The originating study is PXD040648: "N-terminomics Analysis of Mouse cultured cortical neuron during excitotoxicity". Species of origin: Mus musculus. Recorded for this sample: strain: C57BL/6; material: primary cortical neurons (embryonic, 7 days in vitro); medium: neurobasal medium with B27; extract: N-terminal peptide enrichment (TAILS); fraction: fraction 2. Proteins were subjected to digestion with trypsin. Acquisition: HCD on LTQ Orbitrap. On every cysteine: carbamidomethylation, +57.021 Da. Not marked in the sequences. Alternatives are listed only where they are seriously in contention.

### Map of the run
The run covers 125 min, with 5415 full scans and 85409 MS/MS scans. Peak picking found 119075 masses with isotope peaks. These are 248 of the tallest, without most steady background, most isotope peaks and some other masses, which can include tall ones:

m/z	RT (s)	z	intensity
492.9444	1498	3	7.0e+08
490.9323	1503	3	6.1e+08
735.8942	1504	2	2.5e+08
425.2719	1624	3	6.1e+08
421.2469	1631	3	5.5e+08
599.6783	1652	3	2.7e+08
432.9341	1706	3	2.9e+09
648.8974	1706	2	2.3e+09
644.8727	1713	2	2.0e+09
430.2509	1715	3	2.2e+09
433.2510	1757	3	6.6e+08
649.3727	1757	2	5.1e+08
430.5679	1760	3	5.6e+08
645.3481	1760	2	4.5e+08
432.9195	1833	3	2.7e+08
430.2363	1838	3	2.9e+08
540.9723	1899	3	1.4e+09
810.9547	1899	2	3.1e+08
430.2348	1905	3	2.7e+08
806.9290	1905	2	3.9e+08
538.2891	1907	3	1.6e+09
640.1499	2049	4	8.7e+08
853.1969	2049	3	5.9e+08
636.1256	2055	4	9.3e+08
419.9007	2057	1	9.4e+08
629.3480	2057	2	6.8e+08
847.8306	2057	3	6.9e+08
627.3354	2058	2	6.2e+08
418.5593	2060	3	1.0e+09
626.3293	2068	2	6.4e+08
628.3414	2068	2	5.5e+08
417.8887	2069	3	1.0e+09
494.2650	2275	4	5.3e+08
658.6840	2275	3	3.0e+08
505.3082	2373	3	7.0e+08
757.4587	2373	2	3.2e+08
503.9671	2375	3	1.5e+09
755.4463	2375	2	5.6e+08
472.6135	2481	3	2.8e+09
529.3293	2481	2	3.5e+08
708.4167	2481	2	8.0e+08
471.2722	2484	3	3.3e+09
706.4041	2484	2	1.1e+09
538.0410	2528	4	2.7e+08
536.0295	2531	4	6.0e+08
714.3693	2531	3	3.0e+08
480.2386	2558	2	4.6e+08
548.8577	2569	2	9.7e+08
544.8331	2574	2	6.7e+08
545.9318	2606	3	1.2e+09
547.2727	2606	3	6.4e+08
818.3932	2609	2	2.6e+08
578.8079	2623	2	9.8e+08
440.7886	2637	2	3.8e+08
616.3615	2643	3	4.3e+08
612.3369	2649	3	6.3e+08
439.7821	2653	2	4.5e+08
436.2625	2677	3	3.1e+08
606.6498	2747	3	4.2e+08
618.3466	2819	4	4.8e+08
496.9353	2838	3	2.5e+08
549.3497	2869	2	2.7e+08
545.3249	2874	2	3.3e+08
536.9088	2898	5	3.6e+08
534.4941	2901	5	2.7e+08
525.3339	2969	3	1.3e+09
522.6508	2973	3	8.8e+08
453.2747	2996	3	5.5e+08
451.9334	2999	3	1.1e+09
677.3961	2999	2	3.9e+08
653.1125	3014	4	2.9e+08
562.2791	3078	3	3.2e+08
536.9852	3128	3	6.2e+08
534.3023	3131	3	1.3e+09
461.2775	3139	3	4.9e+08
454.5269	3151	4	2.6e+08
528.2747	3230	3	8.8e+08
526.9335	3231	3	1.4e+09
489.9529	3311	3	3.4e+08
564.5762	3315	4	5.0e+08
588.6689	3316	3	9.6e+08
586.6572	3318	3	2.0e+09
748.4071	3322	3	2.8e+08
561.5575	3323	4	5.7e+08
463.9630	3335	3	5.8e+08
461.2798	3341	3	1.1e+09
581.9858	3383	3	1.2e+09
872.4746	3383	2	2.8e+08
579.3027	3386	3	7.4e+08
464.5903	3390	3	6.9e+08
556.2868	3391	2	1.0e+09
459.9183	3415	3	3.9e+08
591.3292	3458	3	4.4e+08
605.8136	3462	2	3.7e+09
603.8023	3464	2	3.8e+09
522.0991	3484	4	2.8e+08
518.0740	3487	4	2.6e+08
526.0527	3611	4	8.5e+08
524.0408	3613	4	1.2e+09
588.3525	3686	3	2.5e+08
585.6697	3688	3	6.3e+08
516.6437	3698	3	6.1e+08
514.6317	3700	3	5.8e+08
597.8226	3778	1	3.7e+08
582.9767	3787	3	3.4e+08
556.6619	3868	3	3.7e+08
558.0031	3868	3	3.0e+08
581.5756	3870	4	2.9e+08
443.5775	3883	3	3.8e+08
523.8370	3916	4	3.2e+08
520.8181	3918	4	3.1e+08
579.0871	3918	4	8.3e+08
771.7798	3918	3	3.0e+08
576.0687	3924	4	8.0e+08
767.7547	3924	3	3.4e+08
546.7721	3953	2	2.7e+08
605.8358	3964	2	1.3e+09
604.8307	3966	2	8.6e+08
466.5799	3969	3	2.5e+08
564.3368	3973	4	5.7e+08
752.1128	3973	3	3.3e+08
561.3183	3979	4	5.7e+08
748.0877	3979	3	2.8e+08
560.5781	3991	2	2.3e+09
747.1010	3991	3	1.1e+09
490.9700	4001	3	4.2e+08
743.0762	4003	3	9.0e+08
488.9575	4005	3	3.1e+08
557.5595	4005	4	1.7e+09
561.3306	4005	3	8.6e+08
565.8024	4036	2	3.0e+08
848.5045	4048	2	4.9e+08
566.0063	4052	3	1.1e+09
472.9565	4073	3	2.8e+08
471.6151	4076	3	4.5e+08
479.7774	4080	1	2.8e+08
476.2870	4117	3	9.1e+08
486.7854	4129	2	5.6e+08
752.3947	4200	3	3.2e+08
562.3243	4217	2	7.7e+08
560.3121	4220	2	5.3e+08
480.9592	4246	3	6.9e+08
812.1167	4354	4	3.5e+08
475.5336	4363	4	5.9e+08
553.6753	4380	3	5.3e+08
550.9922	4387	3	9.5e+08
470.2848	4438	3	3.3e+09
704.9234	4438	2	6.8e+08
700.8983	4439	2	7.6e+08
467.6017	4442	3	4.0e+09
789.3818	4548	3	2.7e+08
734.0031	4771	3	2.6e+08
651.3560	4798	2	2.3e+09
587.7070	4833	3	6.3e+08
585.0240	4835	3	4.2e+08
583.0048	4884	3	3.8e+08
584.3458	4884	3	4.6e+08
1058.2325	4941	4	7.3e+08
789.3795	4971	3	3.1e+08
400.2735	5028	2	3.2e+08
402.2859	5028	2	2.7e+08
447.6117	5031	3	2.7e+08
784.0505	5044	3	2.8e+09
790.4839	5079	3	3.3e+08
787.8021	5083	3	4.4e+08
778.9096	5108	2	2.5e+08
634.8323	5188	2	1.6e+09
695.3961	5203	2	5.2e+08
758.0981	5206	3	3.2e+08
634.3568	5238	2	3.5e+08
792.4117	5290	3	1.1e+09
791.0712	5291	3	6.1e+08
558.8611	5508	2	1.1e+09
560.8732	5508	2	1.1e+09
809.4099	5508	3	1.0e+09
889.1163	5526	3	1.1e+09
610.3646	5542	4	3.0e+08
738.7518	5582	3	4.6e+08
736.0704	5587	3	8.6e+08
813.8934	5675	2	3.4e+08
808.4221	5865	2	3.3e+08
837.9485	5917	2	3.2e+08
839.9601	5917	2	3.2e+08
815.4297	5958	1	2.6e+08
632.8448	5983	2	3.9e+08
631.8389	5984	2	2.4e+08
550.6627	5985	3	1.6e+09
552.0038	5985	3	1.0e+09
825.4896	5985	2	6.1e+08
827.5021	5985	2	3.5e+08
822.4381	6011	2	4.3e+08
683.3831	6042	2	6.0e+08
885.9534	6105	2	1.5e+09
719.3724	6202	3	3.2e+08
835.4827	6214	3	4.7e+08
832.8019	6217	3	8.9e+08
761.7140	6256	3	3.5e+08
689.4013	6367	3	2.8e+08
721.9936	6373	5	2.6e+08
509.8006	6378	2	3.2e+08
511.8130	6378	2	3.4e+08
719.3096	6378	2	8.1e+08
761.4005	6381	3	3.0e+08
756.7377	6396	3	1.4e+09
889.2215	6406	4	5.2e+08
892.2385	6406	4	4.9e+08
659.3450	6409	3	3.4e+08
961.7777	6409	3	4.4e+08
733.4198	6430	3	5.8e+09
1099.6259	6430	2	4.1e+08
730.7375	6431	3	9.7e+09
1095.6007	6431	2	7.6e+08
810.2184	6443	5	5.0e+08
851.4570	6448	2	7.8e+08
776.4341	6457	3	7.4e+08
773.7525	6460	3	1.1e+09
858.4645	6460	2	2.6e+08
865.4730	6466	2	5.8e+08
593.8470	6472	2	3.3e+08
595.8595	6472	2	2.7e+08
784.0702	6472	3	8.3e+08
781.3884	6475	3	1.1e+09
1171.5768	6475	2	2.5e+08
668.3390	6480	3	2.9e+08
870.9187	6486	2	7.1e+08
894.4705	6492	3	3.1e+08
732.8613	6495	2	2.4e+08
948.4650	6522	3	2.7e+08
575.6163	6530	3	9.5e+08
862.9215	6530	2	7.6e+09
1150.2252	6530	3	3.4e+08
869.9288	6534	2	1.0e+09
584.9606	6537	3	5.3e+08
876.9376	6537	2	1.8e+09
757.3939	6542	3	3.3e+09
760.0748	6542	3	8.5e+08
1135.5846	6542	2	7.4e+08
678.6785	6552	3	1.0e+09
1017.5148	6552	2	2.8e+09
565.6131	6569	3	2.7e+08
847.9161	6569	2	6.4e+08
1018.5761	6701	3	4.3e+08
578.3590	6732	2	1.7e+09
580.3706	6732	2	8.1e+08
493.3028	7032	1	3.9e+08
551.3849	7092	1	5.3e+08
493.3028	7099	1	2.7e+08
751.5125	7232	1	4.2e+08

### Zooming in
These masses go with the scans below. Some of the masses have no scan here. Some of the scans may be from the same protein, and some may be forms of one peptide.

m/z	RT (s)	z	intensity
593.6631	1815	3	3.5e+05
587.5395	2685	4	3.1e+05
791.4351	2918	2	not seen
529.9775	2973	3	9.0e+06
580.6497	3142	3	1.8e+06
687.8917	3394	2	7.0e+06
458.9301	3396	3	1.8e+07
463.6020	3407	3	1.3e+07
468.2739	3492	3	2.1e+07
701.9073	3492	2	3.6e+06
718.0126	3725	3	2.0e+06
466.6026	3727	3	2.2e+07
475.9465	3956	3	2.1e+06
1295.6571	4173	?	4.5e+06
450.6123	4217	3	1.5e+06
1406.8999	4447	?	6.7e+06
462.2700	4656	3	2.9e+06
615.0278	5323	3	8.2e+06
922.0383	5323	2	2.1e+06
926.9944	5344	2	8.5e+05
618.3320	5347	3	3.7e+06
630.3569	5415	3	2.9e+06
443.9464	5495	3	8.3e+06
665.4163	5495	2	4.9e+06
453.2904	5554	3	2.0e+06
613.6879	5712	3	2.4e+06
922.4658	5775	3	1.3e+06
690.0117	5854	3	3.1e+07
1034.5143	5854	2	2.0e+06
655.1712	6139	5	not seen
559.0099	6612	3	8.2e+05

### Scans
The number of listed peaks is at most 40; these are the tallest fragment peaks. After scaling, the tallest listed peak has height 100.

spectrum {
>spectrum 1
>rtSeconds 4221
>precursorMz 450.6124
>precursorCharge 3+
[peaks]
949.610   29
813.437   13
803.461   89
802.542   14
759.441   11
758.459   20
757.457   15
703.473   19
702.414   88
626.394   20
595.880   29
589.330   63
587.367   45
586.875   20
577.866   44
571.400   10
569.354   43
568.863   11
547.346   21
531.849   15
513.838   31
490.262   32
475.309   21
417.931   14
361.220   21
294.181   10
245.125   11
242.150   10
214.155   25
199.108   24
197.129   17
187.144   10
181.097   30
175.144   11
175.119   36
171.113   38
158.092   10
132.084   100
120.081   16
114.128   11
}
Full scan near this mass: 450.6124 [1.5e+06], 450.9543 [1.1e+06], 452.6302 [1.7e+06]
Fragment matches: 175.144 (y1+ +K[+28.0313]), 547.346 (y5+), 703.473 (y6+ +K[+28.0313]), 802.542 (y7+ +V), 949.610 (y8+ +F), 475.309 (y8++), 531.849 (y9++ +I), 595.880 (y10++ +Q), 214.155 (y2-H2O+), 586.875 (y10-H2O++), 587.367 (y10-NH3++), 132.084 (a1+), 120.081 (Imm-F)
Proposed sequence: [+28.0313]-MQIFVK[+28.0313]TLTGK[+28.0313] (confidence 90%)

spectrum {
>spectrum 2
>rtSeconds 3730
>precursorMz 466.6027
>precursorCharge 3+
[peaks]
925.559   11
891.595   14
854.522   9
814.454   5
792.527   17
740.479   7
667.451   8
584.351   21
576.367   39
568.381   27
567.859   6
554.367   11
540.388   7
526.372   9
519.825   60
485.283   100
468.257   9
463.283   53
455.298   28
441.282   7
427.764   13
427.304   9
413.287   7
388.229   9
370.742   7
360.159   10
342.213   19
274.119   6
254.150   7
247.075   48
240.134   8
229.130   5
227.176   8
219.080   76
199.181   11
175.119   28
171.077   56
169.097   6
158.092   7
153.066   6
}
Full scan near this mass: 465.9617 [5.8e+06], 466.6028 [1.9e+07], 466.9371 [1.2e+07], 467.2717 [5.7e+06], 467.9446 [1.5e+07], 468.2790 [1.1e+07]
Fragment matches: 175.119 (y1+ +R), 388.229 (y4+ +AAA), 485.283 (y5+ +P), 584.351 (y6+ +V), 740.479 (y7+ +K[+28.0313]), 370.742 (y7++), 854.522 (y8+ +N), 427.764 (y8++), 925.559 (y9+ +A), 463.283 (y9++), 519.825 (y10++ +L), 576.367 (y11++ +L), 247.075 (b2+ +DM), 360.159 (b3+ +L), 814.454 (b7+), 158.092 (y1-NH3+), 229.130 (y2-NH3+), 468.257 (y5-NH3+), 567.859 (y11-NH3++), 219.080 (a2+), 169.097 (internal PA), 199.181 (internal LL-CO), 227.176 (internal LL), 240.134 (internal PAA), 342.213 (internal ANK[+28.0313]), 441.282 (internal ANK[+28.0313]V), 455.298 (internal LANK[+28.0313])
Proposed sequence: DMLLANK[+28.0313]VPAAAR (confidence 90%)

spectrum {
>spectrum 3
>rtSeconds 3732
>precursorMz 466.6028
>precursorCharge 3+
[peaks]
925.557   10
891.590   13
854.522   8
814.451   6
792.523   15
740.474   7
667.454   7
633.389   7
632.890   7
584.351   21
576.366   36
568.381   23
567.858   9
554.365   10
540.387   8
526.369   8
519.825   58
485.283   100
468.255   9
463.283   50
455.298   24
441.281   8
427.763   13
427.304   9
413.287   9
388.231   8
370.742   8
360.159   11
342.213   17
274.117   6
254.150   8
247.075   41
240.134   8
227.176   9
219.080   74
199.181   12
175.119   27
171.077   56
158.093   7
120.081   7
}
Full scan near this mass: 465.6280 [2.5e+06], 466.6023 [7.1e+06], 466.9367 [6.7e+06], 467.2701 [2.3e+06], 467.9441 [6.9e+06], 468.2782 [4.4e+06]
The same precursor as scan 2 and at about the same time. The peaks in common include that scan's y7+, y7++, y8+, y8++, y9+, y9++, y10++ and y11++.
Fragment matches: 175.119 (y1+ +R), 388.231 (y4+ +AAA), 485.283 (y5+ +P), 584.351 (y6+ +V), 740.474 (y7+ +K[+28.0313]), 370.742 (y7++), 854.522 (y8+ +N), 427.763 (y8++), 925.557 (y9+ +A), 463.283 (y9++), 519.825 (y10++ +L), 576.366 (y11++ +L), 247.075 (b2+ +DM), 360.159 (b3+ +L), 814.451 (b7+), 158.093 (y1-NH3+), 468.255 (y5-NH3+), 567.858 (y11-NH3++), 219.080 (a2+), 199.181 (internal LL-CO), 227.176 (internal LL), 240.134 (internal PAA), 342.213 (internal ANK[+28.0313]), 441.281 (internal ANK[+28.0313]V), 455.298 (internal LANK[+28.0313])
Proposed sequence: DMLLANK[+28.0313]VPAAAR (confidence 90%)

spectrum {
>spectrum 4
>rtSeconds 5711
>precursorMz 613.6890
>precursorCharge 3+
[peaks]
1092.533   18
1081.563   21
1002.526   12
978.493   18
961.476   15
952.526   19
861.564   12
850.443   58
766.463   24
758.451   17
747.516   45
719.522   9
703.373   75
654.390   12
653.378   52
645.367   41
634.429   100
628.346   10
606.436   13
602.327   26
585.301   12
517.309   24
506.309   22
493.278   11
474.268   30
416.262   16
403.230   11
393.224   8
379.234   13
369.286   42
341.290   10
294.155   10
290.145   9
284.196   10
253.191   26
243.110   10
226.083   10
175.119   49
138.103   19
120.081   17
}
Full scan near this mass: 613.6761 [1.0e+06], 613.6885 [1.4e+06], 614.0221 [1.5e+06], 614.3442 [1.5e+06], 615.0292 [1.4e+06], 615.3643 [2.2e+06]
Fragment matches: 175.119 (y1+ +R), 290.145 (y2+ +D), 403.230 (y3+ +L), 474.268 (y4+ +A), 602.327 (y5+ +Q), 703.373 (y6+ +T), 850.443 (y7+ +F), 978.493 (y8+ +Q), 369.286 (b3+ +LK[+28.0313]V), 634.429 (b6+ +PPA), 747.516 (b7+ +I), 861.564 (b8+ +N), 585.301 (y5-NH3+), 961.476 (y8-NH3+), 253.191 (b2-NH3+), 341.290 (a3+), 606.436 (a6+), 719.522 (a7+), 243.110 (internal NQ), 379.234 (internal PPAI), 493.278 (internal PPAIN), 120.081 (Imm-F)
Proposed sequence: LK[+28.0313]VPPAINQFTQALDR (confidence 85%)

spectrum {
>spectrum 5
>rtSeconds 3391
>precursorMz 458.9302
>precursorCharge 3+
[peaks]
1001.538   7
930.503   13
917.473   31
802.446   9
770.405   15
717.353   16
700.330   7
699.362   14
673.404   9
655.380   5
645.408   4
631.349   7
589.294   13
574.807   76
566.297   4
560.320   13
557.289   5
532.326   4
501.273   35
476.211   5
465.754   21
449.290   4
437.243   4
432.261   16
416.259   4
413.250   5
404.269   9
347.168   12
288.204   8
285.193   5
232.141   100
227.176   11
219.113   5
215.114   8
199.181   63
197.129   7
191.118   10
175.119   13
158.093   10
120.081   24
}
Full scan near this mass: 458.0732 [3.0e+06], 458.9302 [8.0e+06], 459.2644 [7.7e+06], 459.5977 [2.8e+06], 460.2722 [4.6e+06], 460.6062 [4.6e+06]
Fragment matches: 175.119 (y1+ +R), 232.141 (y2+ +G), 347.168 (y3+ +D), 476.211 (y4+ +E), 589.294 (y5+ +L), 717.353 (y6+ +Q), 437.243 (y7++ +K[+28.0313]), 930.503 (y8+ +G), 465.754 (y8++), 1001.538 (y9+ +A), 501.273 (y9++), 574.807 (y10++ +F), 631.349 (y11++ +I), 227.176 (b2+ +LI), 158.093 (y1-NH3+), 215.114 (y2-NH3+), 700.330 (y6-NH3+), 566.297 (y10-NH3++), 199.181 (a2+), 191.118 (internal FA-CO), 219.113 (internal FA), 285.193 (internal K[+28.0313]Q), 413.250 (internal AGK[+28.0313]Q), 432.261 (internal FAGK[+28.0313]), 120.081 (Imm-F)
Proposed sequence: LIFAGK[+28.0313]QLEDGR (confidence 90%)

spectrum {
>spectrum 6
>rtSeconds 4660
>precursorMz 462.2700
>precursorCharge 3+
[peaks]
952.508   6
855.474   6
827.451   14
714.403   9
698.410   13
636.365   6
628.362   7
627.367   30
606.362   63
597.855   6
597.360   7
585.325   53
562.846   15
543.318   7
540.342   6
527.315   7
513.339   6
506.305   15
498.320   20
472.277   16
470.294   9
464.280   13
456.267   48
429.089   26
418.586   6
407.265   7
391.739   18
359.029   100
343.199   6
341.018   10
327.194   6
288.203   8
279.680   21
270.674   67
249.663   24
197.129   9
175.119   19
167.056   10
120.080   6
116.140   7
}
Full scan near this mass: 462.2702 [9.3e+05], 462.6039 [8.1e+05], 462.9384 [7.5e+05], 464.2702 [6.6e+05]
Fragment matches: nothing assigned
Proposed sequence: unassigned

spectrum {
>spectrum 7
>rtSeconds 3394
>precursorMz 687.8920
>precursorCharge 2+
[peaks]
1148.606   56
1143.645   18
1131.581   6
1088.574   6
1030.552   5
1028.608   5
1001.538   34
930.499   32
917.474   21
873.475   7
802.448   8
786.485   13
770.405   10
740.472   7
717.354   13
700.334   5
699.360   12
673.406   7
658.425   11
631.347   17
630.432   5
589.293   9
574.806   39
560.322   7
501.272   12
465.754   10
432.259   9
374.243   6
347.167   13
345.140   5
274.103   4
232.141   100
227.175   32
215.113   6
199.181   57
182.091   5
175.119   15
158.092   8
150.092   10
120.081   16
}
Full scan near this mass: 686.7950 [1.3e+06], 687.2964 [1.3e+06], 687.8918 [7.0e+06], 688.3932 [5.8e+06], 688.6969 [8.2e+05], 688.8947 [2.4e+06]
Same neutral mass as scan 5, at another charge and at about the same time. The peaks in common include that scan's y5+, y6+, y8+, y8++, y9+, y9++, y10++ and y11++.
Fragment matches: 175.119 (y1+ +R), 232.141 (y2+ +G), 347.167 (y3+ +D), 589.293 (y5+ +LE), 717.354 (y6+ +Q), 873.475 (y7+ +K[+28.0313]), 930.499 (y8+ +G), 465.754 (y8++), 1001.538 (y9+ +A), 501.272 (y9++), 1148.606 (y10+ +F), 574.806 (y10++), 631.347 (y11++ +I), 227.175 (b2+ +LI), 374.243 (b3+ +F), 658.425 (b6+ +AGK[+28.0313]), 786.485 (b7+ +Q), 1028.608 (b9+ +LE), 1143.645 (b10+ +D), 158.092 (y1-NH3+), 215.113 (y2-NH3+), 1131.581 (y10-NH3+), 199.181 (a2+), 630.432 (a6+), 432.259 (internal FAGK[+28.0313]), 120.081 (Imm-F)
Proposed sequence: LIFAGK[+28.0313]QLEDGR (confidence 90%)

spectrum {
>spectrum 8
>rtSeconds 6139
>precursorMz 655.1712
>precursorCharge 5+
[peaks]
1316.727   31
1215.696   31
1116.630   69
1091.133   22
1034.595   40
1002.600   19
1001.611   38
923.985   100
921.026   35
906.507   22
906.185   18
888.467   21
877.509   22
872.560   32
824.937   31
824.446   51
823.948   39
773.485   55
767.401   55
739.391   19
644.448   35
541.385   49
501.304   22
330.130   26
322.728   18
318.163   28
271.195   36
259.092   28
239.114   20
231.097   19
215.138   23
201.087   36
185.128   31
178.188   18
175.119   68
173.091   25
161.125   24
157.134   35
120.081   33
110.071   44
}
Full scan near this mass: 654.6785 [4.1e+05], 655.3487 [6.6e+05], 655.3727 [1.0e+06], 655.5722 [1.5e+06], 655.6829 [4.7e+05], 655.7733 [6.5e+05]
Fragment matches: 175.119 (y1+ +R), 541.385 (y4+ +PLK[+28.0313]), 271.195 (y4++), 877.509 (y15++), 921.026 (y16++ +S), 1034.595 (y18++ +NL), 1091.133 (y19++ +L), 906.185 (y24+++), 185.128 (b2+ +LA), 157.134 (a2+), 330.130 (internal AEE), 110.071 (Imm-H)
Proposed sequence: LAEELPSLTHLNLSGNNLK[+28.0313]DISTLEPLK[+28.0313]R (confidence 30%)

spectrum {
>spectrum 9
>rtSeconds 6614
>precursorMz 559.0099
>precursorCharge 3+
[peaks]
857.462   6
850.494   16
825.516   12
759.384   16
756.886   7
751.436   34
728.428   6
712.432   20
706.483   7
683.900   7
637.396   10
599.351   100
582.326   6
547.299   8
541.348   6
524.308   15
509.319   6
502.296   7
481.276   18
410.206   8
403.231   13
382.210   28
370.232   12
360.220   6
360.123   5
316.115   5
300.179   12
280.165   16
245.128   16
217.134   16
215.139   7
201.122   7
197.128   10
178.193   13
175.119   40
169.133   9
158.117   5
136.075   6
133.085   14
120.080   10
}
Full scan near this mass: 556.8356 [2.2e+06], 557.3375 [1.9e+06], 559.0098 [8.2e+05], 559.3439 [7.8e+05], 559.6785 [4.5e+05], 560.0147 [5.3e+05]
Fragment matches: 175.119 (y1+ +R), 403.231 (y3+ +LD), 502.296 (y4+ +V), 599.351 (y5+ +P), 300.179 (y5++), 712.432 (y6+ +I), 825.516 (y7+ +L), 370.232 (b3+ +ILE[+14.0157]), 524.308 (b5+ +PG), 637.396 (b6+ +L), 751.436 (b7+ +N), 850.494 (b8+ +V), 582.326 (y5-NH3+), 169.133 (internal PV-CO), 197.128 (internal PV), 382.210 (internal PGLN), 481.276 (internal PGLNV)
Proposed sequence: ILE[+14.0157]PGLNVLIPVLDR (confidence 85%)

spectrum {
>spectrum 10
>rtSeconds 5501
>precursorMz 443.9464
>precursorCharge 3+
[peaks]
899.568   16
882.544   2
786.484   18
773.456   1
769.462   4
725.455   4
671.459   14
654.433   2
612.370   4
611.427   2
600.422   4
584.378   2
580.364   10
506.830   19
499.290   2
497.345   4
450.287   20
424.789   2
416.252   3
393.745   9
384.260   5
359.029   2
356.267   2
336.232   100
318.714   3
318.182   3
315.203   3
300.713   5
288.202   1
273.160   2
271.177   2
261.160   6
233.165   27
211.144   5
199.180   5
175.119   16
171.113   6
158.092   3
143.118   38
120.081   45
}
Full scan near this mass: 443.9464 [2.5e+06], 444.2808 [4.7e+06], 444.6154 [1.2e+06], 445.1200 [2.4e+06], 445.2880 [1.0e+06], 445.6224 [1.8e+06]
Fragment matches: 175.119 (y1+ +R), 288.202 (y2+ +L), 600.422 (y5+ +K[+28.0313]GV), 300.713 (y5++), 671.459 (y6+ +A), 336.232 (y6++), 786.484 (y7+ +D), 393.745 (y7++), 899.568 (y8+ +I), 450.287 (y8++), 506.830 (y9++ +I), 580.364 (y10++ +F), 171.113 (b2+ +GL), 318.182 (b3+ +F), 158.092 (y1-NH3+), 271.177 (y2-NH3+), 654.433 (y6-NH3+), 769.462 (y7-NH3+), 882.544 (y8-NH3+), 143.118 (a2+), 233.165 (internal LF-CO), 261.160 (internal LF), 384.260 (internal AK[+28.0313]GV), 120.081 (Imm-F)
Proposed sequence: GLFIIDAK[+28.0313]GVLR (confidence 85%)

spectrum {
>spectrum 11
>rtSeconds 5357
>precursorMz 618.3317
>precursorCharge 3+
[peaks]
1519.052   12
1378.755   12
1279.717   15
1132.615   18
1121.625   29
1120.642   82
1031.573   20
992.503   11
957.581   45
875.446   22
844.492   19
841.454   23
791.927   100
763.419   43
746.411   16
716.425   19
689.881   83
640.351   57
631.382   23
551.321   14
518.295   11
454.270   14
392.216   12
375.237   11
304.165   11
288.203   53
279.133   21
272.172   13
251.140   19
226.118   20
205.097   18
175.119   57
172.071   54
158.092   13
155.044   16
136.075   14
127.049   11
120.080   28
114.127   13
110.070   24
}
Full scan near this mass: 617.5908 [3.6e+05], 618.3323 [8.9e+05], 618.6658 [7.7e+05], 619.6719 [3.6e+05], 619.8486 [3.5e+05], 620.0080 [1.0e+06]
Fragment matches: 175.119 (y1+ +R), 288.203 (y2+ +I), 518.295 (y4+ +TE), 631.382 (y5+ +L), 746.411 (y6+ +D), 875.446 (y7+ +E), 1031.573 (y8+ +K[+28.0313]), 1132.615 (y9+ +T), 640.351 (y10++ +F), 1378.755 (y11+ +V), 689.881 (y11++), 763.419 (y12++ +F), 791.927 (y13++ +G), 841.454 (y14++ +V), 172.071 (b2+ +GN), 158.092 (y1-NH3+), 251.140 (y4-NH3++), 155.044 (b2-NH3+), 205.097 (internal GF), 304.165 (internal VGF), 120.080 (Imm-F)
Proposed sequence: GNVGFVFTK[+28.0313]EDLTEIR (confidence 90%)

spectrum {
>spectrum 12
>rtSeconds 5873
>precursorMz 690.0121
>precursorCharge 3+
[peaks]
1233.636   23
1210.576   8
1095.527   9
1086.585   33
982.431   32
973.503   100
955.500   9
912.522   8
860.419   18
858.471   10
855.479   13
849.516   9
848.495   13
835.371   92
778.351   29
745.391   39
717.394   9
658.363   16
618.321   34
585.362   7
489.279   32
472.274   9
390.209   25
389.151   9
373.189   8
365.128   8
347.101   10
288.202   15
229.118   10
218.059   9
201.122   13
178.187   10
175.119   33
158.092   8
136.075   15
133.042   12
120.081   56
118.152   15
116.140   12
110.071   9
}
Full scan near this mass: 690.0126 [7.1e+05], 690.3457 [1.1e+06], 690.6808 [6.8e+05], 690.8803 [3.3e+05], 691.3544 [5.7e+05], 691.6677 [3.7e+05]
Fragment matches: 175.119 (y1+ +R), 390.209 (y3+ +TN), 489.279 (y4+ +V), 618.321 (y5+ +E), 778.351 (y6+ +C), 835.371 (y7+ +G), 982.431 (y8+ +F), 1095.527 (y9+ +L), 229.118 (b2+ +LD), 389.151 (b3+ +C), 658.363 (b5+ +LK[+28.0313]), 745.391 (b6+ +S), 858.471 (b7+ +L), 973.503 (b8+ +D), 1086.585 (b9+ +L), 158.092 (y1-NH3+), 955.500 (b8-H2O+), 201.122 (a2+), 717.394 (a6+), 218.059 (internal GC), 347.101 (internal GCE), 365.128 (internal FGC), 472.274 (internal K[+28.0313]SLD), 120.081 (Imm-F), 133.042 (Imm-C(cam))
Proposed sequence: LDCLK[+28.0313]SLDLFGCEVTNR (confidence 85%)

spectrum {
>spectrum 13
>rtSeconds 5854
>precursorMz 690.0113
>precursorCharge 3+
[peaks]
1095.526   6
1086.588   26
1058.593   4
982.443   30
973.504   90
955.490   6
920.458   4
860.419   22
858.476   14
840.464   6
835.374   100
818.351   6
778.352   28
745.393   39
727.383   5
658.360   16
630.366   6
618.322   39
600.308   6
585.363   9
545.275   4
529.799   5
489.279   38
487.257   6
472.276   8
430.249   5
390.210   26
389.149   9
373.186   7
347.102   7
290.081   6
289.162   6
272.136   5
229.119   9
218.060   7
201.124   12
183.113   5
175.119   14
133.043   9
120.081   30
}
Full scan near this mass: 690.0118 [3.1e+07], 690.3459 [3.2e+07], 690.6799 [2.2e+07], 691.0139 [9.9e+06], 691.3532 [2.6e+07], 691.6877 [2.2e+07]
Same precursor as scan 12 and at about the same time. Shared peaks include that scan's y1+, y3+, y4+, y5+, y6+, y7+, y8+ and y9+.
Fragment matches: 175.119 (y1+ +R), 289.162 (y2+ +N), 390.210 (y3+ +T), 489.279 (y4+ +V), 618.322 (y5+ +E), 778.352 (y6+ +C), 835.374 (y7+ +G), 982.443 (y8+ +F), 1095.526 (y9+ +L), 920.458 (y15++), 229.119 (b2+ +LD), 389.149 (b3+ +C), 658.360 (b5+ +LK[+28.0313]), 745.393 (b6+ +S), 858.476 (b7+ +L), 973.504 (b8+ +D), 487.257 (b8++), 1086.588 (b9+ +L), 272.136 (y2-NH3+), 373.186 (y3-NH3+), 600.308 (y5-H2O+), 818.351 (y7-NH3+), 727.383 (b6-H2O+), 840.464 (b7-H2O+), 955.490 (b8-H2O+), 201.124 (a2+), 630.366 (a5+), 1058.593 (a9+), 218.060 (internal GC), 290.081 (internal CE), 347.102 (internal GCE), 430.249 (internal CLK[+28.0313]), 472.276 (internal K[+28.0313]SLD), 545.275 (internal DCLK[+28.0313]), 120.081 (Imm-F), 133.043 (Imm-C(cam))
Proposed sequence: LDCLK[+28.0313]SLDLFGCEVTNR (confidence 85%)

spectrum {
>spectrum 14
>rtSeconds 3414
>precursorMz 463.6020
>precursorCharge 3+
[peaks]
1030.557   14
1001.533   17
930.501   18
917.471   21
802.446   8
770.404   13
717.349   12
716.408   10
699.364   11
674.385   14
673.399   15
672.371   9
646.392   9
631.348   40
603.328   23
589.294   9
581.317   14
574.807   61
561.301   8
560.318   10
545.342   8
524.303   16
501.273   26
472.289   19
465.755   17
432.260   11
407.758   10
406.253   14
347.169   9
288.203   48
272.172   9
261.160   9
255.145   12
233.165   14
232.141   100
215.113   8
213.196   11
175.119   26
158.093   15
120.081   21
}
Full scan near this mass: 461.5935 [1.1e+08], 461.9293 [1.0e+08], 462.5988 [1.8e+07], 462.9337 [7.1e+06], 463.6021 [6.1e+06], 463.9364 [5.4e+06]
Fragment matches: 175.119 (y1+ +R), 232.141 (y2+ +G), 347.169 (y3+ +D), 589.294 (y5+ +LE), 717.349 (y6+ +Q), 930.501 (y8+ +GK[+28.0313]), 465.755 (y8++), 1001.533 (y9+ +A), 501.273 (y9++), 574.807 (y10++ +F), 631.348 (y11++ +I), 158.093 (y1-NH3+), 215.113 (y2-NH3+), 213.196 (a2+), 233.165 (internal IF-CO), 261.160 (internal IF), 432.260 (internal FAGK[+28.0313]), 120.081 (Imm-F)
Proposed sequence: [+28.0313]-VIFAGK[+28.0313]QLEDGR (confidence 90%)

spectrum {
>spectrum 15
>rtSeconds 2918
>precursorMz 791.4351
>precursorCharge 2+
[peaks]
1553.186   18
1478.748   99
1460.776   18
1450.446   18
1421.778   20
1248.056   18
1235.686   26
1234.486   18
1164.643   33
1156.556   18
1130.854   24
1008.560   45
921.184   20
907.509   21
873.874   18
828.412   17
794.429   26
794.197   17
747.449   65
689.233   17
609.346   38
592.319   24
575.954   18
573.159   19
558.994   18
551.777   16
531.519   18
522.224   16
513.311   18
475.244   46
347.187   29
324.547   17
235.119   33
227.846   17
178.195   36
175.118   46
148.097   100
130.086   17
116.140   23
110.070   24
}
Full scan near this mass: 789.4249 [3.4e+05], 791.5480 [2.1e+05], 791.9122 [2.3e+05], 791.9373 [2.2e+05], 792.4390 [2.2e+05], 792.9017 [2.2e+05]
Fragment matches: 175.118 (y1+ +R), 609.346 (y5+), 794.429 (y7+ +GQ), 907.509 (y8+ +L), 1008.560 (y9+ +T), 1164.643 (y11+ +GV), 1235.686 (y12+ +A), 1478.748 (y15+ +GGE), 347.187 (b4+), 475.244 (b6+ +AG), 592.319 (y5-NH3+), 1460.776 (y15-H2O+), 235.119 (internal PH), 110.070 (Imm-H)
Proposed sequence: [+32.0564]-AGGEAGVTLGQPHLSR (confidence 90%)

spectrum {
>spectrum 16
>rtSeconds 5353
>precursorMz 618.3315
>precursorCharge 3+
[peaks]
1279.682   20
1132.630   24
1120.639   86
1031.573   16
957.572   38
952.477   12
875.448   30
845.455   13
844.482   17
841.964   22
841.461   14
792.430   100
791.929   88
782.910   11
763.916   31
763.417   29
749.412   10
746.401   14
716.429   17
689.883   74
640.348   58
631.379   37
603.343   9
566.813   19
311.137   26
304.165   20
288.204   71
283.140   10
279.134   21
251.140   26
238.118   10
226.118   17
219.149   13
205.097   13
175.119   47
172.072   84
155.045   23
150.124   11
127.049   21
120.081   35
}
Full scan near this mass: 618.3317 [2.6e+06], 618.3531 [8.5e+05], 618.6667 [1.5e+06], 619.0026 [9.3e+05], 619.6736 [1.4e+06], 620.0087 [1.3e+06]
Same precursor as scan 11 and at about the same time. Shared peaks include scan 11's y7+, y8+, y9+, y10++, y11++, y12++, y13++ and y14++.
Fragment matches: 175.119 (y1+ +R), 288.204 (y2+ +I), 631.379 (y5+ +LTE), 746.401 (y6+ +D), 875.448 (y7+ +E), 1031.573 (y8+ +K[+28.0313]), 1132.630 (y9+ +T), 566.813 (y9++), 1279.682 (y10+ +F), 640.348 (y10++), 689.883 (y11++ +V), 763.417 (y12++ +F), 791.929 (y13++ +G), 841.461 (y14++ +V), 172.072 (b2+ +GN), 251.140 (y4-NH3++), 155.045 (b2-NH3+), 311.137 (b4-NH3+), 205.097 (internal GF), 304.165 (internal VGF), 120.081 (Imm-F), 763.916 (y12++ isotope), 792.430 (y13++ isotope), 841.964 (y14++ isotope)
Proposed sequence: GNVGFVFTK[+28.0313]EDLTEIR (confidence 90%)

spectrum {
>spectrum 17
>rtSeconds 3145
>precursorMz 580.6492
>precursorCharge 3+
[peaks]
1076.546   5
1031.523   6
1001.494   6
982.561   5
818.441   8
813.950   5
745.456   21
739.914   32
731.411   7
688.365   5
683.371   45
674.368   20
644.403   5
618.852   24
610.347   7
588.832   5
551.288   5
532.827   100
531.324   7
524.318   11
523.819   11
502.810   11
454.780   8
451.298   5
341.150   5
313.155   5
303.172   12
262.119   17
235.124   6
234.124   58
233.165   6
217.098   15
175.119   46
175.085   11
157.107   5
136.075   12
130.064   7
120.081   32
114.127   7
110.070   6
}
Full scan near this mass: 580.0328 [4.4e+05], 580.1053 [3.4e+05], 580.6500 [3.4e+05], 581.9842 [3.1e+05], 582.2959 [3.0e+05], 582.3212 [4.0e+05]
Fragment matches: 175.119 (y1+ +R), 531.324 (y4+ +AK[+28.0313]E), 644.403 (y5+ +I), 745.456 (y6+ +T), 451.298 (y7++ +K[+28.0313]), 532.827 (y8++ +Y), 618.852 (y10++ +GD), 683.371 (y11++ +E), 739.914 (y12++ +I), 262.119 (b2+ +NF), 157.107 (y1-H2O+), 523.819 (y8-H2O++), 524.318 (y8-NH3++), 674.368 (y11-H2O++), 234.124 (a2+), 120.081 (Imm-F), 136.075 (Imm-Y)
Proposed sequence: NFIEGDYK[+28.0313]TIAK[+28.0313]ER (confidence 90%)

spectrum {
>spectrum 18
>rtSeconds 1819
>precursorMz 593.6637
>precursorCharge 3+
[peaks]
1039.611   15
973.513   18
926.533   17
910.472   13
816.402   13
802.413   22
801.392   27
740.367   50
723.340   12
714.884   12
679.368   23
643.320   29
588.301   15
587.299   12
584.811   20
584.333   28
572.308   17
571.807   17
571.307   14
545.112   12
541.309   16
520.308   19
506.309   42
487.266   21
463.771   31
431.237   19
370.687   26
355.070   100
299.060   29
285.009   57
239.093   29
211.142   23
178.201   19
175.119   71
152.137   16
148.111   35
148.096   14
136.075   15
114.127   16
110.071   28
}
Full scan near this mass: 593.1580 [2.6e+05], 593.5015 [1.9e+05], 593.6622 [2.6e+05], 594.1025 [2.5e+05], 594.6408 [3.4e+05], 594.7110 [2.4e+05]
Fragment matches: 175.119 (y1+ +R), 431.237 (y3+ +QQ), 643.320 (y5+ +PD), 740.367 (y6+ +P), 370.687 (y6++), 910.472 (y8+ +GI), 584.333 (b5+), 926.533 (b8+ +K[+28.0313]EG), 463.771 (b8++), 1039.611 (b9+ +I), 520.308 (b9++), 723.340 (y6-NH3+), 211.142 (b2-NH3+)
Proposed sequence: AK[+28.0313]IQDK[+28.0313]EGIPPDQQR (confidence 85%)

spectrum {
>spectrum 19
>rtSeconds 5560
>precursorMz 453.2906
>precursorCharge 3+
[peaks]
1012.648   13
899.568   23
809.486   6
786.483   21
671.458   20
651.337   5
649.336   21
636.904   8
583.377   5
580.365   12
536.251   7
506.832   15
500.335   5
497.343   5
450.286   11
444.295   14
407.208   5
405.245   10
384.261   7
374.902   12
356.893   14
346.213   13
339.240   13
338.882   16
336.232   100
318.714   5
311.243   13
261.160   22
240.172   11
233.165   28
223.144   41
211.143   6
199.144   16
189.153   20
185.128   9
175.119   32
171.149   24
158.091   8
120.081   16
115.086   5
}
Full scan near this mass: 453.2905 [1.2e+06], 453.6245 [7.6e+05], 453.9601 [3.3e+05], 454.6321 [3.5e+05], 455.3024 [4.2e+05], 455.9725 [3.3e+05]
Relative to scan 10, the neutral mass is about 28.03 Da heavier. Recurring here: that scan's y1+, y6+, y6++, y7+, y8+, y8++, y9++ and y10++. Shifted by that mass: scan 10's b2+ to 199.144, b3+ to 346.213.
Fragment matches: 175.119 (y1+ +R), 444.295 (y4+ +GVL), 671.458 (y6+ +AK[+28.0313]), 336.232 (y6++), 786.483 (y7+ +D), 899.568 (y8+ +I), 450.286 (y8++), 1012.648 (y9+ +I), 506.832 (y9++), 580.365 (y10++ +F), 636.904 (y11++ +L), 199.144 (b2+ +[+28.0313]-GL), 346.213 (b3+ +F), 158.091 (y1-NH3+), 583.377 (b11-H2O++), 171.149 (a2+), 233.165 (internal LF-CO), 261.160 (internal LF), 384.261 (internal AK[+28.0313]GV), 120.081 (Imm-F)
Proposed sequence: [+28.0313]-GLFIIDAK[+28.0313]GVLR (confidence 90%)

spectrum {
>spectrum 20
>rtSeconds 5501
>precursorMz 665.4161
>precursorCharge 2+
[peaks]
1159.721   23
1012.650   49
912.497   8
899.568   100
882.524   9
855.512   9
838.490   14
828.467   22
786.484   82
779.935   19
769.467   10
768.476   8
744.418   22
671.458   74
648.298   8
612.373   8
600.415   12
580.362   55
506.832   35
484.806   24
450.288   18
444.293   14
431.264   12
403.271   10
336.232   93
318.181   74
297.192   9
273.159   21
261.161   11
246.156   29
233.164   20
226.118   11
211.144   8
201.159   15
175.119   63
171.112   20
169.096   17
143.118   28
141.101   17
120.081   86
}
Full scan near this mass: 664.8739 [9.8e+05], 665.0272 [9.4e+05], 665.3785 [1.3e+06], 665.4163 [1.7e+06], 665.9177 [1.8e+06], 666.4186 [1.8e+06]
The same neutral mass as scan 10, at another charge and at about the same time. The peaks in common include scan 10's y5+, y6+, y6++, y7+, y8+, y8++, y9++ and y10++.
Fragment matches: 175.119 (y1+ +R), 444.293 (y4+ +GVL), 600.415 (y5+ +K[+28.0313]), 671.458 (y6+ +A), 336.232 (y6++), 786.484 (y7+ +D), 899.568 (y8+ +I), 450.288 (y8++), 1012.650 (y9+ +I), 506.832 (y9++), 1159.721 (y10+ +F), 580.362 (y10++), 171.112 (b2+ +GL), 318.181 (b3+ +F), 431.264 (b4+ +I), 768.476 (y7-H2O+), 769.467 (y7-NH3+), 143.118 (a2+), 403.271 (a4+), 233.164 (internal LF-CO), 261.161 (internal LF), 120.081 (Imm-F)
Proposed sequence: GLFIIDAK[+28.0313]GVLR (confidence 90%)

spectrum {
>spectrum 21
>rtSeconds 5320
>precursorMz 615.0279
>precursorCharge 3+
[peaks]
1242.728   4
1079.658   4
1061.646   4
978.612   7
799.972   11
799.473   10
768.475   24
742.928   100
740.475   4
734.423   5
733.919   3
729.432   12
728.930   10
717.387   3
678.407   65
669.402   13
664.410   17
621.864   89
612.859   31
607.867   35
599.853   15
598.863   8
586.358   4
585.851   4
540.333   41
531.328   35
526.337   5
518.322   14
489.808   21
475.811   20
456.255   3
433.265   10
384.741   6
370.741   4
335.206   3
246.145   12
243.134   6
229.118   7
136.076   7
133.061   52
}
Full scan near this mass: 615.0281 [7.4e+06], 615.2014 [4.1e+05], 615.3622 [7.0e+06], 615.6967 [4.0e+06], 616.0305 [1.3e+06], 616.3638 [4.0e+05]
Fragment matches: 133.061 (y1+ +N), 246.145 (y2+ +L), 456.255 (b4+), 669.402 (b6+ +GK[+28.0313]), 335.206 (b6++), 768.475 (b7+ +V), 384.741 (b7++), 433.265 (b8++ +P), 978.612 (b9+ +I), 489.808 (b9++), 1079.658 (b10+ +T), 540.333 (b10++), 1242.728 (b11+ +Y), 621.864 (b11++), 678.407 (b12++ +L), 742.928 (b13++ +E), 799.473 (b14++ +L), 229.118 (y2-NH3+), 1061.646 (b10-H2O+), 531.328 (b10-H2O++), 612.859 (b11-H2O++), 733.919 (b13-H2O++), 740.475 (a7+), 243.134 (internal LE), 717.387 (internal PITYLE), 136.076 (Imm-Y), 734.423 (b13-H2O++ isotope), 799.972 (b14++ isotope)
Proposed sequence: GNQK[+28.0313]GK[+28.0313]VPITYLELLN (confidence 85%)

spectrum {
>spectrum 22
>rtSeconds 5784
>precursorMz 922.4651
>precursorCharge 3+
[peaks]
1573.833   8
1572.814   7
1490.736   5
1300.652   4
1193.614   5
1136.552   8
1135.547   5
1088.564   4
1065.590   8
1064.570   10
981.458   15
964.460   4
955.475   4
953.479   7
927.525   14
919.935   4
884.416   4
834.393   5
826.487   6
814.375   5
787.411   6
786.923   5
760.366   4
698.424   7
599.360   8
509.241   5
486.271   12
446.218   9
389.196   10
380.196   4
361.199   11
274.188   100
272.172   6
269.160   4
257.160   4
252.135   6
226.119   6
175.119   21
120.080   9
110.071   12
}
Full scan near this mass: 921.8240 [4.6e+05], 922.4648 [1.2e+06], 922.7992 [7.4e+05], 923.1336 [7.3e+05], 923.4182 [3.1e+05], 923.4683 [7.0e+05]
Fragment matches: 175.119 (y1+ +R), 274.188 (y2+ +V), 486.271 (y4+ +PD), 599.360 (y5+ +L), 698.424 (y6+ +V), 826.487 (y7+ +Q), 927.525 (y8+ +T), 1064.570 (y9+ +H), 1193.614 (y10+ +E), 1572.814 (y14+), 786.923 (y14++), 919.935 (b18++), 257.160 (y2-NH3+), 226.119 (internal PQ), 252.135 (internal PPG), 380.196 (internal PGPQ), 389.196 (internal PPGH), 446.218 (internal PPGHG), 110.071 (Imm-H), 120.080 (Imm-F)
Proposed sequence: [+42.0106]-AVPPGHGPFSGFPGPQEHTQVLPDVR (confidence 90%)

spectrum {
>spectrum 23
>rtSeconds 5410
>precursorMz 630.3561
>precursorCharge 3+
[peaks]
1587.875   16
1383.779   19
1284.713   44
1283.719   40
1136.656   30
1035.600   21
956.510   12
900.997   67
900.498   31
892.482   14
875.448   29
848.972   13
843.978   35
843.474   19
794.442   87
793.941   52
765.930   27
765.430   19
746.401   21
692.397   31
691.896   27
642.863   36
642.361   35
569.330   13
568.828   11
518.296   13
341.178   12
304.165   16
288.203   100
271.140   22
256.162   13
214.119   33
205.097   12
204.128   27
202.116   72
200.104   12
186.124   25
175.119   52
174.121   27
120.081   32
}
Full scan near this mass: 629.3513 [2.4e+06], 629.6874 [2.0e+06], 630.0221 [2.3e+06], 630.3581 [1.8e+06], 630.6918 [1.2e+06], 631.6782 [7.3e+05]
Against scan 11, this peptide measures about 36.07 Da heavier. Shared peaks include scan 11's y1+, y2+, y4+, y6+ and y7+.
Fragment matches: 175.119 (y1+ +R), 288.203 (y2+ +I), 518.296 (y4+ +TE), 746.401 (y6+ +DL), 875.448 (y7+ +E), 1035.600 (y8+ +K[+32.0564]), 1136.656 (y9+ +T), 568.828 (y9++), 1283.719 (y10+ +F), 642.361 (y10++), 691.896 (y11++ +V), 765.430 (y12++ +F), 793.941 (y13++ +G), 843.474 (y14++ +V), 900.498 (y15++ +N), 204.128 (b2+ +[+32.0564]-GN), 848.972 (b15-H2O++), 186.124 (internal NV-CO), 205.097 (internal GF), 214.119 (internal NV), 271.140 (internal NVG), 304.165 (internal VGF), 120.081 (Imm-F), 569.330 (y9++ isotope), 642.863 (y10++ isotope), 692.397 (y11++ isotope), 765.930 (y12++ isotope), 794.442 (y13++ isotope), 843.978 (y14++ isotope), 1284.713 (y10+ isotope)
Proposed sequence: [+32.0564]-GNVGFVFTK[+32.0564]EDLTEIR (confidence 90%)

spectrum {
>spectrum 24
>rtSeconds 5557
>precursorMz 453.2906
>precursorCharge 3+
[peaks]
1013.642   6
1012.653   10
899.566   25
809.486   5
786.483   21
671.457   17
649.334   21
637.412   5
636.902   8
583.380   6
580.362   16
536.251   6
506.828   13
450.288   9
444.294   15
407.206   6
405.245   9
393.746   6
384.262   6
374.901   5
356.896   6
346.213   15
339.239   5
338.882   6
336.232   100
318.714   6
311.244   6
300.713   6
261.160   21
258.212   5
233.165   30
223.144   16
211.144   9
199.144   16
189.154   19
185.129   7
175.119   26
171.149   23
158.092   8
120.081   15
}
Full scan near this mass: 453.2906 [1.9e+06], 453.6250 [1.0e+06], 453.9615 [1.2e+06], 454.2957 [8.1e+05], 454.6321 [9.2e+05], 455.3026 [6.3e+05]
The same precursor as scan 19 and at about the same time. Shared peaks include that scan's y6++, y7+, y8+, y8++, y9+, y9++, y10++ and y11++.
Fragment matches: 175.119 (y1+ +R), 444.294 (y4+ +GVL), 300.713 (y5++ +K[+28.0313]), 671.457 (y6+ +A), 336.232 (y6++), 786.483 (y7+ +D), 393.746 (y7++), 899.566 (y8+ +I), 450.288 (y8++), 1012.653 (y9+ +I), 506.828 (y9++), 580.362 (y10++ +F), 636.902 (y11++ +L), 199.144 (b2+ +[+28.0313]-GL), 346.213 (b3+ +F), 158.092 (y1-NH3+), 171.149 (a2+), 233.165 (internal LF-CO), 261.160 (internal LF), 384.262 (internal AK[+28.0313]GV), 120.081 (Imm-F)
Proposed sequence: [+28.0313]-GLFIIDAK[+28.0313]GVLR (confidence 90%)

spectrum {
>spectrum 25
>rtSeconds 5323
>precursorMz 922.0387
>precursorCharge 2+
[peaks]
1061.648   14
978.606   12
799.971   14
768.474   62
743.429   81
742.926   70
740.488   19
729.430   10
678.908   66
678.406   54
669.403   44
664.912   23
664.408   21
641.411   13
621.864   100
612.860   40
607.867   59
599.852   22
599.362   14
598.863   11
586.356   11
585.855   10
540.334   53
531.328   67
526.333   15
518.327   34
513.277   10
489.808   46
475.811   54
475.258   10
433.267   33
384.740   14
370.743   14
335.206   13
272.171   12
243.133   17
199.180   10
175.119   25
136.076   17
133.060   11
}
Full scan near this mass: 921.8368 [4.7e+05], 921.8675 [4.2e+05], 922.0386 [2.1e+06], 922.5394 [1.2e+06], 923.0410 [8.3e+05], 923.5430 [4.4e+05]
The same neutral mass as scan 21, in a different charge state and at about the same time. Recurring here: that scan's b8++, b9+, b9++, b10++, b11++, b12++, b13++ and y1+.
Fragment matches: 133.060 (y1+ +N), 513.277 (b5+), 669.403 (b6+ +K[+28.0313]), 768.474 (b7+ +V), 433.267 (b8++ +P), 978.606 (b9+ +I), 489.808 (b9++), 540.334 (b10++ +T), 621.864 (b11++ +Y), 678.406 (b12++ +L), 742.926 (b13++ +E), 1061.648 (b10-H2O+), 531.328 (b10-H2O++), 612.860 (b11-H2O++), 641.411 (a6+), 243.133 (internal LE), 475.258 (internal PITY), 136.076 (Imm-Y), 678.908 (b12++ isotope), 743.429 (b13++ isotope)
Proposed sequence: GNQK[+28.0313]GK[+28.0313]VPITYLELLN (confidence 85%)

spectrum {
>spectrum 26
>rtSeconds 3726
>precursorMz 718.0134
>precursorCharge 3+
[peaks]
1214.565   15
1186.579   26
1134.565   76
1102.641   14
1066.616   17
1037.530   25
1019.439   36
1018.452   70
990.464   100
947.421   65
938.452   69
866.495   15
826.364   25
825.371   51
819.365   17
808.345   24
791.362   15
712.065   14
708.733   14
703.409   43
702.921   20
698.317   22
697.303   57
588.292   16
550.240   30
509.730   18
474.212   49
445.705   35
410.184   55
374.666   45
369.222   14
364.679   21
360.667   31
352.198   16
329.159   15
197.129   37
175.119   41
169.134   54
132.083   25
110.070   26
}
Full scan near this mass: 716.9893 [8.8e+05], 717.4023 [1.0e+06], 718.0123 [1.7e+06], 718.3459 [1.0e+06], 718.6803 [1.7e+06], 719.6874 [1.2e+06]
Fragment matches: 175.119 (y1+ +R), 550.240 (y4+ +TNC), 697.303 (y5+ +F), 825.371 (y6+ +Q), 938.452 (y7+ +L), 1037.530 (y8+ +V), 1134.565 (y9+ +P), 588.292 (b5+), 374.666 (b6++ +C), 819.365 (b7+ +A), 410.184 (b7++), 445.705 (b8++ +A), 947.421 (b9+ +G), 474.212 (b9++), 1018.452 (b10+ +A), 509.730 (b10++), 1214.565 (b12+ +PV), 808.345 (y6-NH3+), 132.083 (a1+), 791.362 (a7+), 990.464 (a10+), 1186.579 (a12+), 169.134 (internal PV-CO), 197.129 (internal PV)
Proposed sequence: [+28.0313]-MRSGQCAAGAPVLQFTNCR (confidence 90%)

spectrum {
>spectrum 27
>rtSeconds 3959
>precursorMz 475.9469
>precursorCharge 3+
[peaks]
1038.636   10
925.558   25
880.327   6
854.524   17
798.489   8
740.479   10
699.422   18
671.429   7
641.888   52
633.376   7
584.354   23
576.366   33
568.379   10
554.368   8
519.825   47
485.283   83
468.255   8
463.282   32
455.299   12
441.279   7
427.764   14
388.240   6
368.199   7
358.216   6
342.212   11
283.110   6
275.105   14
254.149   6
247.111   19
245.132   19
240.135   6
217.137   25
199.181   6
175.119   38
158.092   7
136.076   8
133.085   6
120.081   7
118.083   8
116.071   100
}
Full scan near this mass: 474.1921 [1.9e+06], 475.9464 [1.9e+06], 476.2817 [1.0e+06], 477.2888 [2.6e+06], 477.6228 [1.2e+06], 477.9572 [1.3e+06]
Against scan 3, the neutral mass is about 28.03 Da heavier. Shared peaks include scan 3's y6+, y7+, y8+, y8++, y9+, y9++, y10++ and y11++. Shifted by that mass: that scan's b2+ to 275.105.
Fragment matches: 175.119 (y1+ +R), 485.283 (y5+), 584.354 (y6+ +V), 740.479 (y7+ +K[+28.0313]), 854.524 (y8+ +N), 427.764 (y8++), 925.558 (y9+ +A), 463.282 (y9++), 1038.636 (y10+ +L), 519.825 (y10++), 576.366 (y11++ +L), 641.888 (y12++ +M), 275.105 (b2+ +[+28.0313]-DM), 158.092 (y1-NH3+), 468.255 (y5-NH3+), 633.376 (y12-NH3++), 116.071 (a1+), 247.111 (a2+), 217.137 (internal ML-CO), 240.135 (internal PAA), 245.132 (internal ML), 342.212 (internal ANK[+28.0313]), 358.216 (internal MLL), 441.279 (internal ANK[+28.0313]V), 455.299 (internal LANK[+28.0313])
Proposed sequence: [+28.0313]-DMLLANK[+28.0313]VPAAAR (confidence 90%)

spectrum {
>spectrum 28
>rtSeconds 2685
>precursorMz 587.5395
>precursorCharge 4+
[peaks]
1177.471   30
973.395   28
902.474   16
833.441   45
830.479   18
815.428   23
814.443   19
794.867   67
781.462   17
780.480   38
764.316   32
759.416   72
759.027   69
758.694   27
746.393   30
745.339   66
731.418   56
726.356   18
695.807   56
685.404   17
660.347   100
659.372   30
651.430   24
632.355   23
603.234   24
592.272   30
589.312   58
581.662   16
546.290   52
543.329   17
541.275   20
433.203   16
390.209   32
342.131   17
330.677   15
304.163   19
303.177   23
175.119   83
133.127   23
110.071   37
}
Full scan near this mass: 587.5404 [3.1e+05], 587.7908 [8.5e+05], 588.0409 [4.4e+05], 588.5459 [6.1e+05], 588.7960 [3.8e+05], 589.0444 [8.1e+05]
Fragment matches: 175.119 (y1+ +R), 390.209 (y3+ +QS), 592.272 (y5+ +SD), 764.316 (y7+ +GD), 1177.471 (y12+), 695.807 (y14++ +GR), 745.339 (y15++ +V), 794.867 (y16++ +V), 589.312 (b5+), 660.347 (b6+ +A), 330.677 (b6++), 759.416 (b7+ +V), 632.355 (a6+), 731.418 (a7+)
Proposed sequence: AR[+28.0313]FGEAVVVGRPGSGDGDSDQSR (confidence 35%)

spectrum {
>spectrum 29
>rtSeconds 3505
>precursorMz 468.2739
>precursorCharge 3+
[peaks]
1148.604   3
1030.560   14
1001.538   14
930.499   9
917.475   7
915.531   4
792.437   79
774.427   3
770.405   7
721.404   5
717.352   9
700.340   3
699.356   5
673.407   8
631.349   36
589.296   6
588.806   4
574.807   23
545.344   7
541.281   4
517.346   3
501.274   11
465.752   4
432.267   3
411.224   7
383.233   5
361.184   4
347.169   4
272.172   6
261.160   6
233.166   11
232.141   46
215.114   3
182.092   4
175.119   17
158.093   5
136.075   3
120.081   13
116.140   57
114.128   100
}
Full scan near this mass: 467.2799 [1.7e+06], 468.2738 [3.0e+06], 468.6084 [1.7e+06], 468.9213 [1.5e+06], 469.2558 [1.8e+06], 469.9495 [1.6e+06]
Relative to scan 7, this peptide measures about 28.03 Da heavier. Shared peaks include that scan's y6+, y8+, y8++, y9+, y9++, y10+, y10++ and y11++.
Fragment matches: 175.119 (y1+ +R), 232.141 (y2+ +G), 347.169 (y3+ +D), 589.296 (y5+ +LE), 717.352 (y6+ +Q), 930.499 (y8+ +GK[+28.0313]), 465.752 (y8++), 1001.538 (y9+ +A), 501.274 (y9++), 1148.604 (y10+ +F), 574.807 (y10++), 631.349 (y11++ +I), 158.093 (y1-NH3+), 215.114 (y2-NH3+), 114.128 (a1+), 233.166 (internal IF-CO), 261.160 (internal IF), 120.081 (Imm-F)
Proposed sequence: [+28.0313]-LIFAGK[+28.0313]QLEDGR (confidence 90%)

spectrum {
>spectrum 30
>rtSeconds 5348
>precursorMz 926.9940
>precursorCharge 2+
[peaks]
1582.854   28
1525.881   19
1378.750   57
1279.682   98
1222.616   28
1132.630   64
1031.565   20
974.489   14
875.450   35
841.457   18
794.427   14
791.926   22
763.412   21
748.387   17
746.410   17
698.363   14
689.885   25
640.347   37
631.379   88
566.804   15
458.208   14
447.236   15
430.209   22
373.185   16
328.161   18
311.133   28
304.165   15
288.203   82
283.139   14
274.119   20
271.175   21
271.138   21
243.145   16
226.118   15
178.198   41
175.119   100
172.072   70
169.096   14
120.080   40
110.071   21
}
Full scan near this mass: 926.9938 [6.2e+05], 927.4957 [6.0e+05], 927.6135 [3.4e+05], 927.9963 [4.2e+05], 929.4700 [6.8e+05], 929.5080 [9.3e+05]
The same neutral mass as scan 11, at another charge and at about the same time. The peaks in common include scan 11's y8+, y9+, y10++, y11+, y11++, y12++, y13++ and y14++.
Fragment matches: 175.119 (y1+ +R), 288.203 (y2+ +I), 631.379 (y5+ +LTE), 746.410 (y6+ +D), 875.450 (y7+ +E), 1031.565 (y8+ +K[+28.0313]), 1132.630 (y9+ +T), 566.804 (y9++), 1279.682 (y10+ +F), 640.347 (y10++), 1378.750 (y11+ +V), 689.885 (y11++), 763.412 (y12++ +F), 1582.854 (y13+ +G), 791.926 (y13++), 841.457 (y14++ +V), 172.072 (b2+ +GN), 271.138 (b3+ +V), 328.161 (b4+ +G), 1222.616 (b11+), 271.175 (y2-NH3+), 311.133 (b4-NH3+), 458.208 (b5-NH3+), 243.145 (a3+), 304.165 (internal VGF), 120.080 (Imm-F)
Proposed sequence: GNVGFVFTK[+28.0313]EDLTEIR (confidence 90%)

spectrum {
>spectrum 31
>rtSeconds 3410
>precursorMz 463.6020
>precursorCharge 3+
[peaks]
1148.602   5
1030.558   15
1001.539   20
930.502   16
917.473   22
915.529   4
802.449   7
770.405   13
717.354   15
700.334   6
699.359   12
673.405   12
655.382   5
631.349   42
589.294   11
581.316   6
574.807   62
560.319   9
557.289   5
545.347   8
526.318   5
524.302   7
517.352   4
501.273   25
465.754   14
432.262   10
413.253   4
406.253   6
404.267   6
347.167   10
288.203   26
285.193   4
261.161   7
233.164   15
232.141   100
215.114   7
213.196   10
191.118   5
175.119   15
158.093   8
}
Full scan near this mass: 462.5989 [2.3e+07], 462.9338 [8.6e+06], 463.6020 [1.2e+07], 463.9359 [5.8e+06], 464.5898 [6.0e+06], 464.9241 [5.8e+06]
Same precursor as scan 14 and at about the same time. The peaks in common include that scan's y5+, y6+, y8+, y8++, y9+, y9++, y10++ and y11++.
Fragment matches: 175.119 (y1+ +R), 232.141 (y2+ +G), 347.167 (y3+ +D), 589.294 (y5+ +LE), 717.354 (y6+ +Q), 930.502 (y8+ +GK[+28.0313]), 465.754 (y8++), 1001.539 (y9+ +A), 501.273 (y9++), 1148.602 (y10+ +F), 574.807 (y10++), 631.349 (y11++ +I), 158.093 (y1-NH3+), 215.114 (y2-NH3+), 213.196 (a2+), 233.164 (internal IF-CO), 261.161 (internal IF), 285.193 (internal K[+28.0313]Q), 413.253 (internal AGK[+28.0313]Q), 432.262 (internal FAGK[+28.0313])
Proposed sequence: [+28.0313]-VIFAGK[+28.0313]QLEDGR (confidence 90%)

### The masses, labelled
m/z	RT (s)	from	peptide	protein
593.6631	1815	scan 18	AK[+28.0313]IQDK[+28.0313]EGIPPDQQR	Rps27a (or a close relative)
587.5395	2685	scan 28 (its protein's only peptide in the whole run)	AR[+28.0313]FGEAVVVGRPGSGDGDSDQSR (only a guess)	Cacna1e, if the peptide is right (rests on one peptide)
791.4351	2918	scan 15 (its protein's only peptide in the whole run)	[+32.0564]-AGGEAGVTLGQPHLSR	Eif2s3y (rests on one peptide)
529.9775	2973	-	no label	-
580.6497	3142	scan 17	NFIEGDYK[+28.0313]TIAK[+28.0313]ER	Sh3glb1
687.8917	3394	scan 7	LIFAGK[+28.0313]QLEDGR	Rps27a (or a close relative)
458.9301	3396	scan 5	LIFAGK[+28.0313]QLEDGR	Rps27a (or a close relative)
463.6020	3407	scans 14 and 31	[+28.0313]-VIFAGK[+28.0313]QLEDGR	a variant or close relative of Rps27a
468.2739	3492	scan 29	[+28.0313]-LIFAGK[+28.0313]QLEDGR	Rps27a (or a close relative)
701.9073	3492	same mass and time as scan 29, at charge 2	[+28.0313]-LIFAGK[+28.0313]QLEDGR	Rps27a (or a close relative)
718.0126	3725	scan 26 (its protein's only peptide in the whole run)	[+28.0313]-MRSGQCAAGAPVLQFTNCR	Amdhd2 (rests on one peptide)
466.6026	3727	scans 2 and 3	DMLLANK[+28.0313]VPAAAR	Rplp0
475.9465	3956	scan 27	[+28.0313]-DMLLANK[+28.0313]VPAAAR	Rplp0
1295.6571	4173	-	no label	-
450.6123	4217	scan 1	[+28.0313]-MQIFVK[+28.0313]TLTGK[+28.0313]	Rps27a (or a close relative)
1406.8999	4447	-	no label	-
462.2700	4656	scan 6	no label	-
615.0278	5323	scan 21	GNQK[+28.0313]GK[+28.0313]VPITYLELLN	Sh3glb1
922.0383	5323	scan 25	GNQK[+28.0313]GK[+28.0313]VPITYLELLN	Sh3glb1
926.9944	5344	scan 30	GNVGFVFTK[+28.0313]EDLTEIR	Rplp0
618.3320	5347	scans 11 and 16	GNVGFVFTK[+28.0313]EDLTEIR	Rplp0
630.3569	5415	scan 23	[+32.0564]-GNVGFVFTK[+32.0564]EDLTEIR	Rplp0
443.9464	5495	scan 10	GLFIIDAK[+28.0313]GVLR	Prdx2
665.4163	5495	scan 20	GLFIIDAK[+28.0313]GVLR	Prdx2
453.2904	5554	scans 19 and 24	[+28.0313]-GLFIIDAK[+28.0313]GVLR	Prdx2
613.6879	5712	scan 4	LK[+28.0313]VPPAINQFTQALDR	Rpl7a
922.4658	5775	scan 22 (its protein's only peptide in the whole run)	[+42.0106]-AVPPGHGPFSGFPGPQEHTQVLPDVR	Dyrk1b (rests on one peptide)
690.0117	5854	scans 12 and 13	LDCLK[+28.0313]SLDLFGCEVTNR	Anp32b
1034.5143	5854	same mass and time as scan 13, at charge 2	LDCLK[+28.0313]SLDLFGCEVTNR	Anp32b
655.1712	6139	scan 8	LAEELPSLTHLNLSGNNLK[+28.0313]DISTLEPLK[+28.0313]R (only a guess)	Anp32b, if the peptide is right
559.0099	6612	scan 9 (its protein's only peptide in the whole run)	ILE[+14.0157]PGLNVLIPVLDR	Stoml2 (rests on one peptide)

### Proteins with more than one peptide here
- Scans 1, 5, 7, 14, 18, 29 and 31: 4 peptides of Ubiquitin-ribosomal protein eS31 fusion protein (Rps27a, P62983) or of its close relatives.
- Scans 2, 3, 11, 16, 23, 27 and 30: 2 peptides of Large ribosomal subunit protein uL10 (Rplp0, P14869). These scans cover residues 84-112 of its 317 residues.
- Scans 17, 21 and 25: 2 peptides of Endophilin-B1 (Sh3glb1, Q9JK48). These scans cover residues 149-162 and 350-365 of its 365 residues.